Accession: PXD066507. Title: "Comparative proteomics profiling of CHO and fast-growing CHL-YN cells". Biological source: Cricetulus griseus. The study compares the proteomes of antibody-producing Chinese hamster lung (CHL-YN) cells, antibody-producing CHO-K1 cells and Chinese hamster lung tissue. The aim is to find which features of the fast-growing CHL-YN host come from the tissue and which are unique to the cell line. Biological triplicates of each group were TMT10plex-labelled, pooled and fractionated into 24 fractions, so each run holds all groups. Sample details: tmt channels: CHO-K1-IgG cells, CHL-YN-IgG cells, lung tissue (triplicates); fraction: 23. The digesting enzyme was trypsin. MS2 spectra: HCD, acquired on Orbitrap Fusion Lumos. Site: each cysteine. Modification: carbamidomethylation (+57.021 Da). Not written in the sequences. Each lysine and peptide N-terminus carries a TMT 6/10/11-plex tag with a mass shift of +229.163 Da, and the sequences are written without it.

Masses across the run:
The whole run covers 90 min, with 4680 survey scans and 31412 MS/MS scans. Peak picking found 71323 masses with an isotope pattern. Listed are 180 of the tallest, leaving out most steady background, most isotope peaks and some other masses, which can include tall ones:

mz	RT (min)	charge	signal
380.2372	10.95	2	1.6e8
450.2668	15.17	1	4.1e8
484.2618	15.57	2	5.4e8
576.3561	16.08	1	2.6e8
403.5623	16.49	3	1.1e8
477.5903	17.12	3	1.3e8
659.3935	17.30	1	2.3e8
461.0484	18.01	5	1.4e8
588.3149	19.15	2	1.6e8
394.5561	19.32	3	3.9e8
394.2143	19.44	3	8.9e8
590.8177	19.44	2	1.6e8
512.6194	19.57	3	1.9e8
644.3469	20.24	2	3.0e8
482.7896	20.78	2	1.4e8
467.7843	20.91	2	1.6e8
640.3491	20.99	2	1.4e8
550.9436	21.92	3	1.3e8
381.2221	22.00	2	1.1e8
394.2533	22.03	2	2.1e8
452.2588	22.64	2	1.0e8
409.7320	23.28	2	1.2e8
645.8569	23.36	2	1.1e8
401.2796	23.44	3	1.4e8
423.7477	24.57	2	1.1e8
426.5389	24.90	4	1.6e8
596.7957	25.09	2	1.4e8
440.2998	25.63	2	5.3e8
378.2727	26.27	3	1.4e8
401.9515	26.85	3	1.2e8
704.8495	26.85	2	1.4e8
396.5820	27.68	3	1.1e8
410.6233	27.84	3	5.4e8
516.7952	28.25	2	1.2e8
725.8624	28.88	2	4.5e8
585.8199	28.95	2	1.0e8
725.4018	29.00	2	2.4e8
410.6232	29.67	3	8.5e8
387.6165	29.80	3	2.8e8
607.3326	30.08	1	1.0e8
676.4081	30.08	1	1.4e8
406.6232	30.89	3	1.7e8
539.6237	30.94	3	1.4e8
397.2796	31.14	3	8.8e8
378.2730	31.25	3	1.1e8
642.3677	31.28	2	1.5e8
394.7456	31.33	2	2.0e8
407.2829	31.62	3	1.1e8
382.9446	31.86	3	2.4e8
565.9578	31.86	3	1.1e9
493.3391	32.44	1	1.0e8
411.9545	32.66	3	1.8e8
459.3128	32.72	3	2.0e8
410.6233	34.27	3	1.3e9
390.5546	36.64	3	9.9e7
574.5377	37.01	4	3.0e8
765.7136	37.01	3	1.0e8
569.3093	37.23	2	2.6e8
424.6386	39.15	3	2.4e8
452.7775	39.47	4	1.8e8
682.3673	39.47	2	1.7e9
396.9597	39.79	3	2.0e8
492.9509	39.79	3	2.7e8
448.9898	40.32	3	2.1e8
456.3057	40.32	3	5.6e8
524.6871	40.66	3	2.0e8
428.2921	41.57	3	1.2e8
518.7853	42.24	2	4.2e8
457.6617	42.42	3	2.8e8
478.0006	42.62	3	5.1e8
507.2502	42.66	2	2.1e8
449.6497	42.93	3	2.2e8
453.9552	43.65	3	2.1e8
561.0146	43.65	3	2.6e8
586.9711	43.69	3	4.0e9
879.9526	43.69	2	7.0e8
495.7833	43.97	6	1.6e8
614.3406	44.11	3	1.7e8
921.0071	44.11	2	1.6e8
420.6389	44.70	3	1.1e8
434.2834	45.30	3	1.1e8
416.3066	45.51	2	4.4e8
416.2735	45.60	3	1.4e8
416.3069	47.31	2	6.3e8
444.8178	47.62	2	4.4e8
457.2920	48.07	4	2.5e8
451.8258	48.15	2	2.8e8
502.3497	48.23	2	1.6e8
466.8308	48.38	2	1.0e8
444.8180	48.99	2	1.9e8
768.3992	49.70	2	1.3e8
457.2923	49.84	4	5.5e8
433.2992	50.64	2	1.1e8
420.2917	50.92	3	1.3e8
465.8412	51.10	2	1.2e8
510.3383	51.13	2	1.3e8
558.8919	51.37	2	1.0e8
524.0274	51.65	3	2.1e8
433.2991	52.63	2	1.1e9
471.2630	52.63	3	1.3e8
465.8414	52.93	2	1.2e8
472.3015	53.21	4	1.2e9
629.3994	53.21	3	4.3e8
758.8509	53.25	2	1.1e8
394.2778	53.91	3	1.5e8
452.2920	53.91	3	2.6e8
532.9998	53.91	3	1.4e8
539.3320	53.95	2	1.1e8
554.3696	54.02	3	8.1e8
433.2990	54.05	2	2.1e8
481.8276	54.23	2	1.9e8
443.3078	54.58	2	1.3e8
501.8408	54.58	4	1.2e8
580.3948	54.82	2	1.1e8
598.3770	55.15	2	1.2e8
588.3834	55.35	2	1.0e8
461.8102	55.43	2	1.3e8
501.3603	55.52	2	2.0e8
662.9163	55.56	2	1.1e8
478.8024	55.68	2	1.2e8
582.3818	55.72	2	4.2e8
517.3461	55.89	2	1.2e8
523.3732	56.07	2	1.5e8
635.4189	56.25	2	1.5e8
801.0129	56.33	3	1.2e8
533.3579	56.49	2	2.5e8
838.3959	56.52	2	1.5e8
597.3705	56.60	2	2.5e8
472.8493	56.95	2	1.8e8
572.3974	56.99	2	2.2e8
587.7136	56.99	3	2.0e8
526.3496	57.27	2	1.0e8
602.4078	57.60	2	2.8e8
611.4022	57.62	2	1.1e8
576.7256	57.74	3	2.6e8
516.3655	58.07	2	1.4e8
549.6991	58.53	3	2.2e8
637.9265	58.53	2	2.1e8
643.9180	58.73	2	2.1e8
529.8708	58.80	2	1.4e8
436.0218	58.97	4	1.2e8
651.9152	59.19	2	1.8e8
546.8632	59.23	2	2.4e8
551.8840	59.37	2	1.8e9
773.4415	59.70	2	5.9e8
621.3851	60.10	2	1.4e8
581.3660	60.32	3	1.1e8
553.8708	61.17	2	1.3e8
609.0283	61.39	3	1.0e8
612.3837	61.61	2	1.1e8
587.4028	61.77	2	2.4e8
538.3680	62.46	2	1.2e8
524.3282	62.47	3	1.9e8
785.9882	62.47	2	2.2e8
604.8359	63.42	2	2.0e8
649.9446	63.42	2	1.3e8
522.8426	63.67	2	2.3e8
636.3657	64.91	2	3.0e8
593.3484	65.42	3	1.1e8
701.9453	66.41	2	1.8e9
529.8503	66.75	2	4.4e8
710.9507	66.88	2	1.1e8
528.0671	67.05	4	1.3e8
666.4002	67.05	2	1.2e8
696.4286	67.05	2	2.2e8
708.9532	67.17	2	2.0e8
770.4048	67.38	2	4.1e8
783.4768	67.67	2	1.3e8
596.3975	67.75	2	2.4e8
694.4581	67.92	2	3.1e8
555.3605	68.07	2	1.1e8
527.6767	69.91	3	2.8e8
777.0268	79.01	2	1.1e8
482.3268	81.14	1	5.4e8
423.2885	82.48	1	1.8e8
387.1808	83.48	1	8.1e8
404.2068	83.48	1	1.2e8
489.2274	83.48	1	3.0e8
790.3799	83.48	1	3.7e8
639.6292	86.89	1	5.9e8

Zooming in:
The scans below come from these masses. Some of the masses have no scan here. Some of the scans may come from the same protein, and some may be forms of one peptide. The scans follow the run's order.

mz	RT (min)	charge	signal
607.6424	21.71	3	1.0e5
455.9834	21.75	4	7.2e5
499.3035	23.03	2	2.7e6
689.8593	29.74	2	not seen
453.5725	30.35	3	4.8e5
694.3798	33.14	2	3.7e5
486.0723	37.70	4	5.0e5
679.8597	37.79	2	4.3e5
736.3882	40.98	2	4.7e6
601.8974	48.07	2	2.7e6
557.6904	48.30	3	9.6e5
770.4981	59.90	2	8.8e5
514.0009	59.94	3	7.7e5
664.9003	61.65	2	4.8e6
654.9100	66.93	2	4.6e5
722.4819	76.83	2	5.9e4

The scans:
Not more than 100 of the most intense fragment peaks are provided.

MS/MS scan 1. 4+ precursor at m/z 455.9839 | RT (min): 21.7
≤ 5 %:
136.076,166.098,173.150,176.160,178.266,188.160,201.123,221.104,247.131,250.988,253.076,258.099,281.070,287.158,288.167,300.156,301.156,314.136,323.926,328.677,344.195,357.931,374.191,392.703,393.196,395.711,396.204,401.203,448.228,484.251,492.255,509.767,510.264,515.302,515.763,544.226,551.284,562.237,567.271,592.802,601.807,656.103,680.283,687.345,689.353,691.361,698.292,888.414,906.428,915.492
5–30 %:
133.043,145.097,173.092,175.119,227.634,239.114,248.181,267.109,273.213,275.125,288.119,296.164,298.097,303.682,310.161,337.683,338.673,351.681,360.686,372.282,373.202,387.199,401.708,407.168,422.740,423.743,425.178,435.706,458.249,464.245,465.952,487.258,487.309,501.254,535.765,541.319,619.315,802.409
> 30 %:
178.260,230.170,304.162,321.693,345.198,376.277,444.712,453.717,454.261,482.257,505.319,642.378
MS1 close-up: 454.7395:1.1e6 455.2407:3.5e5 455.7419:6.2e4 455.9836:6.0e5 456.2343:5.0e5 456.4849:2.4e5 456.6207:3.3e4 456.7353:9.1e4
ID: DHHTADLCHEK
Estimated probability: 99%
Peaks accounted for: 376.28 y1, 505.32 y2, 642.38 y3, 321.69 y3^2, 802.41 y4, 401.71 y4^2, 915.49 y5, 458.25 y5^2, 515.76 y6^2, 551.28 y7^2, 601.81 y8^2, 345.20 b1, 482.26 b2, 619.32 b3, 310.16 b3^2, 360.69 b4^2, 396.20 b5^2, 906.43 b6, 453.72 b6^2, 510.26 b7^2, 487.31 y2-H2O, 392.70 y4-H2O^2, 393.20 y4-NH3^2, 592.80 y8-H2O^2, 464.25 b2-H2O, 301.16 b3-H2O^2, 351.68 b4-H2O^2, 387.20 b5-H2O^2, 888.41 b6-H2O, 444.71 b6-H2O^2, 501.25 b7-H2O^2, 454.26 a2, 145.10 internal-TA-CO, 173.09 internal-TA, 221.10 internal-HT-H2O, 239.11 internal-HT, 247.13 internal-HH-CO, 267.11 internal-HE, 275.13 internal-HH, 288.12 internal-TAD, 298.10 internal-CH, 300.16 internal-ADL, 401.20 internal-TADL, 425.18 internal-HTAD, 133.04 C(cam) immonium, 230.17 whole tag

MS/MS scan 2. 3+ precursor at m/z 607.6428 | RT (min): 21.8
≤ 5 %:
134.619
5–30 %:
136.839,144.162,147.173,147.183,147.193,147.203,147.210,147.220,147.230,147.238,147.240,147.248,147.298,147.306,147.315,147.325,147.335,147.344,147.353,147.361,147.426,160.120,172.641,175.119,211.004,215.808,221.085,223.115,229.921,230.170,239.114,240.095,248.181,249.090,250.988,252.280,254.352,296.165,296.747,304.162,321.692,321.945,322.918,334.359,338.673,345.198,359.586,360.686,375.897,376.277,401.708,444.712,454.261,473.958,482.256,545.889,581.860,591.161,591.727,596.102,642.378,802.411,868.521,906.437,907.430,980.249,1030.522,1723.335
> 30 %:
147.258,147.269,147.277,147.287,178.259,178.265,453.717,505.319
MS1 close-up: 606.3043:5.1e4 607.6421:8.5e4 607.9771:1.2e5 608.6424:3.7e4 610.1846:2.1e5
The same neutral mass as scan 1, in a different charge state and at about the same time. Shared peaks include scan 1's b6, b6^2, y1, y2, y3, y3^2, y4 and y4^2.
ID: DHHTADLCHEK
Estimated probability: 99%
Peaks accounted for: 376.28 y1, 505.32 y2, 642.38 y3, 321.69 y3^2, 802.41 y4, 401.71 y4^2, 1030.52 y6, 345.20 b1, 482.26 b2, 360.69 b4^2, 906.44 b6, 453.72 b6^2, 444.71 b6-H2O^2, 454.26 a2, 230.17 whole tag

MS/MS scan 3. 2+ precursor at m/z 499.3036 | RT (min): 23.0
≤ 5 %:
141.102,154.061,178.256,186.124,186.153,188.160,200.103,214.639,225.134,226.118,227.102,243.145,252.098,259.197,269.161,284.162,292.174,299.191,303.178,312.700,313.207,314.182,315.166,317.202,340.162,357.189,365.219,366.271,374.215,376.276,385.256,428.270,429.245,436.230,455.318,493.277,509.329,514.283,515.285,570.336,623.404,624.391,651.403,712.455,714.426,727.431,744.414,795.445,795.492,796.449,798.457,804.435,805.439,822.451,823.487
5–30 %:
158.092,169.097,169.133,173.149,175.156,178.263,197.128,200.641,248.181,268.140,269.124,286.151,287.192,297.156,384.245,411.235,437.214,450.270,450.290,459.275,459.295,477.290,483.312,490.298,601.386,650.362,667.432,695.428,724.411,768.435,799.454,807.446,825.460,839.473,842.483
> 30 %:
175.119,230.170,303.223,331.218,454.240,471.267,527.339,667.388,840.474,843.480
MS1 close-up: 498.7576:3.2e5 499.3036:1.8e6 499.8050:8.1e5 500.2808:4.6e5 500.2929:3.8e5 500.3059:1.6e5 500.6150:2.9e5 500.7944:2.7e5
ID: TPVPAQR
Estimated probability: 99%
Peaks accounted for: 175.12 y1, 303.18 y2, 374.22 y3, 471.27 y4, 570.34 y5, 667.39 y6, 331.22 b1, 428.27 b2, 527.34 b3, 624.39 b4, 695.43 b5, 823.49 b6, 158.09 y1-NH3, 286.15 y2-NH3, 357.19 y3-NH3, 454.24 y4-NH3, 650.36 y6-NH3, 509.33 b3-H2O, 303.22 a1, 667.43 a5, 795.49 a6, 490.30 p-H2O^2, 141.10 internal-PA-CO, 169.10 internal-PA, 169.13 internal-PV-CO, 197.13 internal-PV, 200.10 internal-AQ, 297.16 internal-PAQ, 365.22 internal-PVPA, 493.28 internal-PVPAQ, 230.17 whole tag

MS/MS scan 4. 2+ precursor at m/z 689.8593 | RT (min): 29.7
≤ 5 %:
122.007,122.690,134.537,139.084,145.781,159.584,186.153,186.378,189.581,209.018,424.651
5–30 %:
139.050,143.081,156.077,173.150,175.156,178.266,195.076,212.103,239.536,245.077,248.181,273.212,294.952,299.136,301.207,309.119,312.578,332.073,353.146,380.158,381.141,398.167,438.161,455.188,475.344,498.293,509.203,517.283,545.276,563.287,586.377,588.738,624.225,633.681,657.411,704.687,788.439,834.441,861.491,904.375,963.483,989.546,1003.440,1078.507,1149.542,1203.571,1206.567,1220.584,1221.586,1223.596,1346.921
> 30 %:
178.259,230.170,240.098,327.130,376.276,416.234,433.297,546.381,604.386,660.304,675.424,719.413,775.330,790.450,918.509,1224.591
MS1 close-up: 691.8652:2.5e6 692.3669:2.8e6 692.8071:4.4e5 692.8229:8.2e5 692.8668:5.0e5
ID: ADEN[Deamidated]DEVK
Estimated probability: 99%
Peaks accounted for: 376.28 y1, 475.34 y2, 604.39 y3, 719.41 y4, 834.44 y5, 963.48 y6, 1078.51 y7, 301.21 b1, 416.23 b2, 545.28 b3, 660.30 b4, 775.33 b5, 904.38 b6, 1003.44 b7, 586.38 y3-H2O, 273.21 a1, 517.28 a3, 230.17 whole tag

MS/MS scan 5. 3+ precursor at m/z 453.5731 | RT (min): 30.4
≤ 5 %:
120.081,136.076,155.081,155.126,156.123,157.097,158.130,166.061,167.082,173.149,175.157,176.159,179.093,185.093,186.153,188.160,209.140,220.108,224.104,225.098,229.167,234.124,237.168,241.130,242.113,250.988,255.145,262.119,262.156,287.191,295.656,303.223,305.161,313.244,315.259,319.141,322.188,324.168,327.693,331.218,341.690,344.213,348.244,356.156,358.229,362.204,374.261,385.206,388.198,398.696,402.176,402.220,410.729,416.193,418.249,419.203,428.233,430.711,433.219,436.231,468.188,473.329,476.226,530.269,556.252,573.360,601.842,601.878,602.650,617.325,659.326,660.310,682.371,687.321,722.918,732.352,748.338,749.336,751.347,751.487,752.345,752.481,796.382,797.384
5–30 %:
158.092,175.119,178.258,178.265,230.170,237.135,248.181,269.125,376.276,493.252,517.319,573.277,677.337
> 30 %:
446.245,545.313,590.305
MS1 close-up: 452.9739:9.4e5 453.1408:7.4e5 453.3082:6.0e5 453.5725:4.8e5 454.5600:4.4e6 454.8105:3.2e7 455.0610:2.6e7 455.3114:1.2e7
ID: TDVHSPGNFR
Estimated probability: 99%
Peaks accounted for: 175.12 y1, 322.19 y2, 436.23 y3, 493.25 y4, 590.31 y5, 295.66 y5^2, 677.34 y6, 331.22 b1, 446.25 b2, 545.31 b3, 682.37 b4, 341.69 b4^2, 385.21 b5^2, 158.09 y1-NH3, 305.16 y2-NH3, 419.20 y3-NH3, 476.23 y4-NH3, 573.28 y5-NH3, 659.33 y6-H2O, 660.31 y6-NH3, 796.38 y7-H2O, 398.70 y7-H2O^2, 428.23 b2-H2O, 303.22 a1, 418.25 a2, 517.32 a3, 155.08 internal-PG, 157.10 internal-SP-CO, 167.08 internal-SP-H2O, 185.09 internal-SP, 209.14 internal-VH-CO, 224.10 internal-SPG-H2O, 225.10 internal-HS, 234.12 internal-NF-CO, 237.14 internal-VH, 242.11 internal-SPG, 262.12 internal-NF, 269.13 internal-PGN, 319.14 internal-GNF, 324.17 internal-VHS, 356.16 internal-SPGN, 416.19 internal-PGNF, 120.08 F immonium, 230.17 whole tag

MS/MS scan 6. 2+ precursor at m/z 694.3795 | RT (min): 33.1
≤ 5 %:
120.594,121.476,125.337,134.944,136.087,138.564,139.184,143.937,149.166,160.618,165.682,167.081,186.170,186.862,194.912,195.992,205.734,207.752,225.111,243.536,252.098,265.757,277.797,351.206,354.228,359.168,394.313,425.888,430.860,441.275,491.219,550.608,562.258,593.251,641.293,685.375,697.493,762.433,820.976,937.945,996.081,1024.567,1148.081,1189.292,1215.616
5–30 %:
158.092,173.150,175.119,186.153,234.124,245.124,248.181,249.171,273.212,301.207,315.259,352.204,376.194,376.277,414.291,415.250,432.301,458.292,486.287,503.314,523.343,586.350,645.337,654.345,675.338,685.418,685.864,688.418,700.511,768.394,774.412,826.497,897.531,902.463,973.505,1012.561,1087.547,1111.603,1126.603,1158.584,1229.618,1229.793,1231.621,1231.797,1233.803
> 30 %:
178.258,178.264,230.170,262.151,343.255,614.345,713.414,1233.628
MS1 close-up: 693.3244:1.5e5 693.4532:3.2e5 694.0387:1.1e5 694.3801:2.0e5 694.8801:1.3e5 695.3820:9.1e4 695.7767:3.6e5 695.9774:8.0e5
ID: ANAQVLAN[Deamidated]NSR
Estimated probability: 99%
Peaks accounted for: 175.12 y1, 262.15 y2, 376.19 y3, 491.22 y4, 562.26 y5, 675.34 y6, 774.41 y7, 902.46 y8, 973.51 y9, 1087.55 y10, 301.21 b1, 415.25 b2, 486.29 b3, 614.35 b4, 713.41 b5, 826.50 b6, 897.53 b7, 1012.56 b8, 1126.60 b9, 158.09 y1-NH3, 245.12 y2-NH3, 359.17 y3-NH3, 273.21 a1, 458.29 a3, 586.35 a4, 685.42 a5, 685.38 p-H2O^2, 685.86 p-NH3^2, 230.17 whole tag

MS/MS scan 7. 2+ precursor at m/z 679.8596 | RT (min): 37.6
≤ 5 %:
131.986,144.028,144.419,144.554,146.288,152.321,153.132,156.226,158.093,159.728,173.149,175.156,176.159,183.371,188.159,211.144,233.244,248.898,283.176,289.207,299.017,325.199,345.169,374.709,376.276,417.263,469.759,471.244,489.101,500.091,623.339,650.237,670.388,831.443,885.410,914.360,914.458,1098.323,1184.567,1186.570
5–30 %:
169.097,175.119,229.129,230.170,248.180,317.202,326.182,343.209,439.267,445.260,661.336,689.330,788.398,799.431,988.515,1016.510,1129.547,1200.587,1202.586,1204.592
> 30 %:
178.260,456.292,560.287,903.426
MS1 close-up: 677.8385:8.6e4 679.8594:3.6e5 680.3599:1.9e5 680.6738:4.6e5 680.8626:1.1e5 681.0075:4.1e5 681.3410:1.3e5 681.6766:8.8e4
ID: SQDEVDIPAR
Estimated probability: 99%
Peaks accounted for: 175.12 y1, 343.21 y3, 456.29 y4, 670.39 y6, 799.43 y7, 914.46 y8, 317.20 b1, 445.26 b2, 560.29 b3, 689.33 b4, 788.40 b5, 903.43 b6, 1016.51 b7, 158.09 y1-NH3, 229.13 y2-NH3, 325.20 y3-H2O, 326.18 y3-NH3, 439.27 y4-NH3, 885.41 b6-H2O, 289.21 a1, 417.26 a2, 661.34 a4, 988.52 a7, 169.10 internal-PA, 211.14 internal-IP, 230.17 whole tag

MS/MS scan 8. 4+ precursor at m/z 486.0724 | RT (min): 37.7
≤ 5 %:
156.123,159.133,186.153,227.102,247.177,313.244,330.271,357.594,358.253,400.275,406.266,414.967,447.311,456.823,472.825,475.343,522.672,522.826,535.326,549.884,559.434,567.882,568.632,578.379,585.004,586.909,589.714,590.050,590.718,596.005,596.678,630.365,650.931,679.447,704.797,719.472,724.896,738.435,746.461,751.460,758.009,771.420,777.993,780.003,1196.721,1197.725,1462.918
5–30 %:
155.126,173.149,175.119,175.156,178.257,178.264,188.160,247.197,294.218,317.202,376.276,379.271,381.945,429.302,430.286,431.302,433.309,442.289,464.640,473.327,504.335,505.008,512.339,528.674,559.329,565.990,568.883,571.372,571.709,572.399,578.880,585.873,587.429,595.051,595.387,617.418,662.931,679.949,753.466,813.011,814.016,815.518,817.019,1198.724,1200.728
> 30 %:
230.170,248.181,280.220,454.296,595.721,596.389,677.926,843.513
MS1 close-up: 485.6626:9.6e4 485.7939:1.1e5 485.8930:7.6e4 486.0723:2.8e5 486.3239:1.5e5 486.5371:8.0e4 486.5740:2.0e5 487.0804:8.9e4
ID: KPGKPEIQK
Estimated probability: 99%
Peaks accounted for: 376.28 y1, 504.34 y2, 617.42 y3, 746.46 y4, 843.51 y5, 677.93 y8^2, 587.43 b1, 294.22 b1^2, 549.88 b4^2, 662.93 b6^2, 442.29 b6^3, 719.47 b7^2, 522.67 b8^3, 559.43 a1, 230.17 whole tag

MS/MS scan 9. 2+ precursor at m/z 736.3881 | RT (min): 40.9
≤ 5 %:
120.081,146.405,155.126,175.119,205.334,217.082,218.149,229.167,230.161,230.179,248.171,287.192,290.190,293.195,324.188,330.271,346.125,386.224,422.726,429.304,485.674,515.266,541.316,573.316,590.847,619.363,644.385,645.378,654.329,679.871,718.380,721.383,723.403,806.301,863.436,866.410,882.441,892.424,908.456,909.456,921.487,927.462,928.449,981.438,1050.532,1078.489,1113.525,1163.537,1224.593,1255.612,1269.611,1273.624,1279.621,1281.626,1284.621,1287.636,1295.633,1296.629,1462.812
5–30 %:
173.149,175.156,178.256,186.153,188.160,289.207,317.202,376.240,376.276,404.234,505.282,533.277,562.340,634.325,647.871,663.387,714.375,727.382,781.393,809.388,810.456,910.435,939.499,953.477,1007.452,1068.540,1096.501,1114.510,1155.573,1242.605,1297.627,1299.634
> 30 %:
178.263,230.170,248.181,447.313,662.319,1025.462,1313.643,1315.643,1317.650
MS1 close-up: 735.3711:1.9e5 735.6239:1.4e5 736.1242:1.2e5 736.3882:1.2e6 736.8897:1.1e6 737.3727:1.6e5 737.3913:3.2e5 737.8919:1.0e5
ID: SSEEFTDAK
Estimated probability: 99%
Peaks accounted for: 376.28 y1, 447.31 y2, 562.34 y3, 663.39 y4, 810.46 y5, 939.50 y6, 1068.54 y7, 1155.57 y8, 317.20 b1, 404.23 b2, 533.28 b3, 662.32 b4, 809.39 b5, 910.44 b6, 1025.46 b7, 1096.50 b8, 429.30 y2-H2O, 645.38 y4-H2O, 921.49 y6-H2O, 1050.53 y7-H2O, 386.22 b2-H2O, 515.27 b3-H2O, 892.42 b6-H2O, 1007.45 b7-H2O, 1078.49 b8-H2O, 289.21 a1, 376.24 a2, 505.28 a3, 634.33 a4, 781.39 a5, 882.44 a6, 727.38 p-H2O^2, 217.08 internal-SE, 346.13 internal-SEE, 120.08 F immonium, 230.17 whole tag

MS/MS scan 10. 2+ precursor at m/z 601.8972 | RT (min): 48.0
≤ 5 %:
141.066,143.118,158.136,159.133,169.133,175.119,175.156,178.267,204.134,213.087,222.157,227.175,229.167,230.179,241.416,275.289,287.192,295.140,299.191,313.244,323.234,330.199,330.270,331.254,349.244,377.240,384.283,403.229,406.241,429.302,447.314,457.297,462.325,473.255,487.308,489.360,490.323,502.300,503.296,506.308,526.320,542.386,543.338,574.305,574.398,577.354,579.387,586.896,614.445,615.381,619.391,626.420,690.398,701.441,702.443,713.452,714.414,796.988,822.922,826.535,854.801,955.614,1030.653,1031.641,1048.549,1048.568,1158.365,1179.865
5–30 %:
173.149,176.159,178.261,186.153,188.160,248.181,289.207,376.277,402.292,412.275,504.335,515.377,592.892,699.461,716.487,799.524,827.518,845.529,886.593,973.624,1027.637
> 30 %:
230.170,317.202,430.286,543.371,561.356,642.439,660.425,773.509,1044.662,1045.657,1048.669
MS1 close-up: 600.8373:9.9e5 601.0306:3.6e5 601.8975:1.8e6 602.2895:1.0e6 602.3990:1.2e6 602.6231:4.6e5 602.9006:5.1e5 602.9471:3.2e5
ID: SLIVGQK
Estimated probability: 98%
Peaks accounted for: 376.28 y1, 504.34 y2, 561.36 y3, 660.43 y4, 773.51 y5, 886.59 y6, 317.20 b1, 430.29 b2, 543.37 b3, 642.44 b4, 699.46 b5, 827.52 b6, 487.31 y2-NH3, 412.28 b2-H2O, 289.21 a1, 402.29 a2, 515.38 a3, 614.45 a4, 799.52 a6, 592.89 p-H2O^2, 227.18 internal-LI, 230.17 whole tag

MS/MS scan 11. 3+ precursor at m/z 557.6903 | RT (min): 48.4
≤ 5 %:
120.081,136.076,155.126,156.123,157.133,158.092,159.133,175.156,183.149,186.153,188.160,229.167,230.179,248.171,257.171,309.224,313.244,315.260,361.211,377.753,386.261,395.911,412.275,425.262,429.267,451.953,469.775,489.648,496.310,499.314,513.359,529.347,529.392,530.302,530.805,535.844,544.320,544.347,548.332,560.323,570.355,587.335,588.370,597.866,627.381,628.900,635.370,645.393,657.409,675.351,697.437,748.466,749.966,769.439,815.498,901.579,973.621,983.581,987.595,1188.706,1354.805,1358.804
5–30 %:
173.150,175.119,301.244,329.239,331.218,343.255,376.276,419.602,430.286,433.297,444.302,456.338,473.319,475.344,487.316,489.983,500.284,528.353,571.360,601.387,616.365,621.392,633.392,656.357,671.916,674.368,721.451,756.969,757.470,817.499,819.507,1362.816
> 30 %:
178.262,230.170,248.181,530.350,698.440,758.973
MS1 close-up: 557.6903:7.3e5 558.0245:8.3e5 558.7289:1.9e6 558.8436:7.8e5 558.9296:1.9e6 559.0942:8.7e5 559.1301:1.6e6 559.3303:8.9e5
ID: VTWKPAPGK
Estimated probability: 99%
Peaks accounted for: 376.28 y1, 433.30 y2, 530.35 y3, 601.39 y4, 698.44 y5, 528.35 y6^2, 621.39 y7^2, 671.92 y8^2, 329.24 b1, 430.29 b2, 616.37 b3, 973.62 b4, 487.32 b4^2, 535.84 b5^2, 571.36 b6^2, 412.28 b2-H2O, 301.24 a1, 588.37 a3, 627.38 internal-TWK-H2O, 645.39 internal-TWK, 230.17 whole tag

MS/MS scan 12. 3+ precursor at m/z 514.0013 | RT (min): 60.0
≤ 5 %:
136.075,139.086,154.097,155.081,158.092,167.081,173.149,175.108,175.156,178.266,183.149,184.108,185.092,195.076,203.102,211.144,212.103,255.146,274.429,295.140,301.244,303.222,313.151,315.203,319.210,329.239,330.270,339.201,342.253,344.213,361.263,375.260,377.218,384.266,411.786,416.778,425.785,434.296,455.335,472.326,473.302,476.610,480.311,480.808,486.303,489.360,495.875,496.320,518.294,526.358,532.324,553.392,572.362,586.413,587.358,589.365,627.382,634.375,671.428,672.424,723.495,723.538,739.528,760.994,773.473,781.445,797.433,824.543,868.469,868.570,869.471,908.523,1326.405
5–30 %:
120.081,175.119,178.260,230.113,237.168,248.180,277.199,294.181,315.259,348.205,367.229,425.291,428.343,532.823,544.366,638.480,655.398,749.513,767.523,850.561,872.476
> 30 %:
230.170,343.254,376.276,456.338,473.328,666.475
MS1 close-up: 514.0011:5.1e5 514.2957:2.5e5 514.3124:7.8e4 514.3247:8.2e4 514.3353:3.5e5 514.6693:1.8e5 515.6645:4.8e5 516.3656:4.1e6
ID: LIPLTTQAPK
Estimated probability: 99%
Peaks accounted for: 376.28 y1, 473.33 y2, 237.17 y2^2, 544.37 y3, 672.42 y4, 773.47 y5, 343.25 b1, 456.34 b2, 553.39 b3, 666.48 b4, 767.52 b5, 868.57 b6, 526.36 y3-H2O, 655.40 y4-NH3, 749.51 b5-H2O, 850.56 b6-H2O, 315.26 a1, 428.34 a2, 638.48 a4, 739.53 a5, 175.11 internal-TT-CO, 183.15 internal-IP-CO, 185.09 internal-TT-H2O, 203.10 internal-TT, 211.14 internal-IP, 212.10 internal-TQ-H2O, 230.11 internal-TQ, 230.17 whole tag

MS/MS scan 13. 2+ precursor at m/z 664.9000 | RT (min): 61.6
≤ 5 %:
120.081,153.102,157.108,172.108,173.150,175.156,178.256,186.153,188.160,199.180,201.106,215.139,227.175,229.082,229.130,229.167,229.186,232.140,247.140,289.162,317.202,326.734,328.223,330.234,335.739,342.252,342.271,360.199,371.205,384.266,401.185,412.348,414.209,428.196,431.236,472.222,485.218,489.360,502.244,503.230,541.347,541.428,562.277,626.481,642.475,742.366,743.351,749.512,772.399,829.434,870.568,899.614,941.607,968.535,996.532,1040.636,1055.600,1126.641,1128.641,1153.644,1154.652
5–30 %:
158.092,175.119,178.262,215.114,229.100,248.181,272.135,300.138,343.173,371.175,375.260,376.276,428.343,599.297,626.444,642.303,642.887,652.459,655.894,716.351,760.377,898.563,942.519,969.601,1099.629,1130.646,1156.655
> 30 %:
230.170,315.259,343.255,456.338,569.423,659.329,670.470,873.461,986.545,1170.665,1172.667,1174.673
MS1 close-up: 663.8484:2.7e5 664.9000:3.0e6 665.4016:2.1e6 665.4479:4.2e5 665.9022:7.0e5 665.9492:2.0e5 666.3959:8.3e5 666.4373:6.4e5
ID: ILLTPMAAGGR
Estimated probability: 99%
Peaks accounted for: 175.12 y1, 232.14 y2, 289.16 y3, 360.20 y4, 431.24 y5, 562.28 y6, 659.33 y7, 760.38 y8, 873.46 y9, 986.55 y10, 343.26 b1, 456.34 b2, 569.42 b3, 670.47 b4, 898.56 b6, 969.60 b7, 1040.64 b8, 157.11 y1-H2O, 158.09 y1-NH3, 215.11 y2-NH3, 272.14 y3-NH3, 343.17 y4-NH3, 414.21 y5-NH3, 642.30 y7-NH3, 742.37 y8-H2O, 743.35 y8-NH3, 968.54 y10-H2O, 652.46 b4-H2O, 749.51 b5-H2O, 315.26 a1, 428.34 a2, 541.43 a3, 642.48 a4, 870.57 a6, 941.61 a7, 655.89 p-H2O^2, 199.18 internal-LL-CO, 201.11 internal-PM-CO, 215.14 internal-LT, 227.18 internal-LL, 229.10 internal-PM, 300.14 internal-PMA, 328.22 internal-LLT, 371.18 internal-PMAA, 401.19 internal-TPMA, 428.20 internal-PMAAG, 485.22 internal-PMAAGG, 230.17 whole tag

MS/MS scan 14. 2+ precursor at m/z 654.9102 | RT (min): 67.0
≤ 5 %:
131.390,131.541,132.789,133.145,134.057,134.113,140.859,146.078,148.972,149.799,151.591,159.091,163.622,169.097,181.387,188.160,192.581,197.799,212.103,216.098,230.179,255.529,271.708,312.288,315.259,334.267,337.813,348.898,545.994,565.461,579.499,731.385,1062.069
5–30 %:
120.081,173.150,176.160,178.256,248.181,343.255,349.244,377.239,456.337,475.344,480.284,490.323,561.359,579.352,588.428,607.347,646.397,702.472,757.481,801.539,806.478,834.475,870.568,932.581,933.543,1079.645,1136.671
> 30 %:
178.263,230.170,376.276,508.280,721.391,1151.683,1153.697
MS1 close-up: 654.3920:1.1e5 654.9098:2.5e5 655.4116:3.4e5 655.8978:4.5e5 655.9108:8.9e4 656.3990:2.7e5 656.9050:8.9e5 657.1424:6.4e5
ID: FMVNLVK
Estimated probability: 99%
Peaks accounted for: 376.28 y1, 475.34 y2, 588.43 y3, 702.47 y4, 801.54 y5, 932.58 y6, 377.24 b1, 508.28 b2, 607.35 b3, 721.39 b4, 834.48 b5, 933.54 b6, 349.24 a1, 480.28 a2, 579.35 a3, 806.48 a5, 646.40 p-NH3^2, 120.08 F immonium, 230.17 whole tag

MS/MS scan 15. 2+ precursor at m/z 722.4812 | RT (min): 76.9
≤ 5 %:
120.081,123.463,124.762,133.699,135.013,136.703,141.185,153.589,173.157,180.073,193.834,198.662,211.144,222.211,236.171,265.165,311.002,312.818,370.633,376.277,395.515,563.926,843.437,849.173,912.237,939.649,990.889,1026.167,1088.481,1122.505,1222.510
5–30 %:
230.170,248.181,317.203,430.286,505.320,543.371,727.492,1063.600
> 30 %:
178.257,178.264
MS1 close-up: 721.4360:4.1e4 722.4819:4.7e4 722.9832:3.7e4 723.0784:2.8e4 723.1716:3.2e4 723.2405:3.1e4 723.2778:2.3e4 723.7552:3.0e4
ID: SILLALVEK
Estimated probability: 90%
Peaks accounted for: 376.28 y1, 505.32 y2, 317.20 b1, 430.29 b2, 543.37 b3, 727.49 b5, 939.65 b7, 230.17 whole tag

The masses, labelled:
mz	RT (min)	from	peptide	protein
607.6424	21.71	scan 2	DHHTADLCHEK	Tgm2
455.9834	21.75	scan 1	DHHTADLCHEK	Tgm2
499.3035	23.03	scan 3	TPVPAQR	Raf1
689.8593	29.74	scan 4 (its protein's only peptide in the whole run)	ADEN[Deamidated]DEVK	Golga2 (rests on one peptide)
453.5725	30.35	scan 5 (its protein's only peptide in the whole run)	TDVHSPGNFR	Neprilysin (A0A061IQP5) (rests on one peptide)
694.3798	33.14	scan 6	ANAQVLAN[Deamidated]NSR	Utp25
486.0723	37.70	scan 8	KPGKPEIQK	Collagen alpha-1(XII) chain (A0A061I412)
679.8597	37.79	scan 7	SQDEVDIPAR	Collagen alpha-1(XII) chain (A0A061I412)
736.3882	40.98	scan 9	SSEEFTDAK	Utp25
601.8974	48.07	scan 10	SLIVGQK	Tgm2
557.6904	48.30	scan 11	VTWKPAPGK	Collagen alpha-1(XII) chain (A0A061I412)
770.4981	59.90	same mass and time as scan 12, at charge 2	LIPLTTQAPK	Collagen alpha-1(XII) chain (A0A061I412)
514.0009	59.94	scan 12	LIPLTTQAPK	Collagen alpha-1(XII) chain (A0A061I412)
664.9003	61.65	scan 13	ILLTPMAAGGR	Collagen alpha-1(XII) chain (A0A061I412)
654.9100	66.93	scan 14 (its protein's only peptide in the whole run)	FMVNLVK	Afm (rests on one peptide)
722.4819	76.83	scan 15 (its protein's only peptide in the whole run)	SILLALVEK	Myb/SANT-like DNA-binding domain-containing protein 3 (G3HJZ3) (rests on one peptide)

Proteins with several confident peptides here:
- Scans 1, 2 and 10: 2 peptides of Protein-glutamine gamma-glutamyltransferase 2 (Tgm2, G3GXZ0). These scans cover residues 20-30 and 419-425 of its 686 residues.
- Scans 6 and 9: 2 peptides of U3 small nucleolar RNA-associated protein 25 homolog (Utp25, A0A8C2QLE2). These scans cover residues 150-158 and 319-329 of its 754 residues.
- Scans 7, 8, 11, 12 and 13: 5 peptides of Collagen alpha-1(XII) chain (H671_4g11986, A0A061I412). These scans cover residues 124-132, 253-262, 366-376, 1014-1022 and 1827-1836 of its 3201 residues.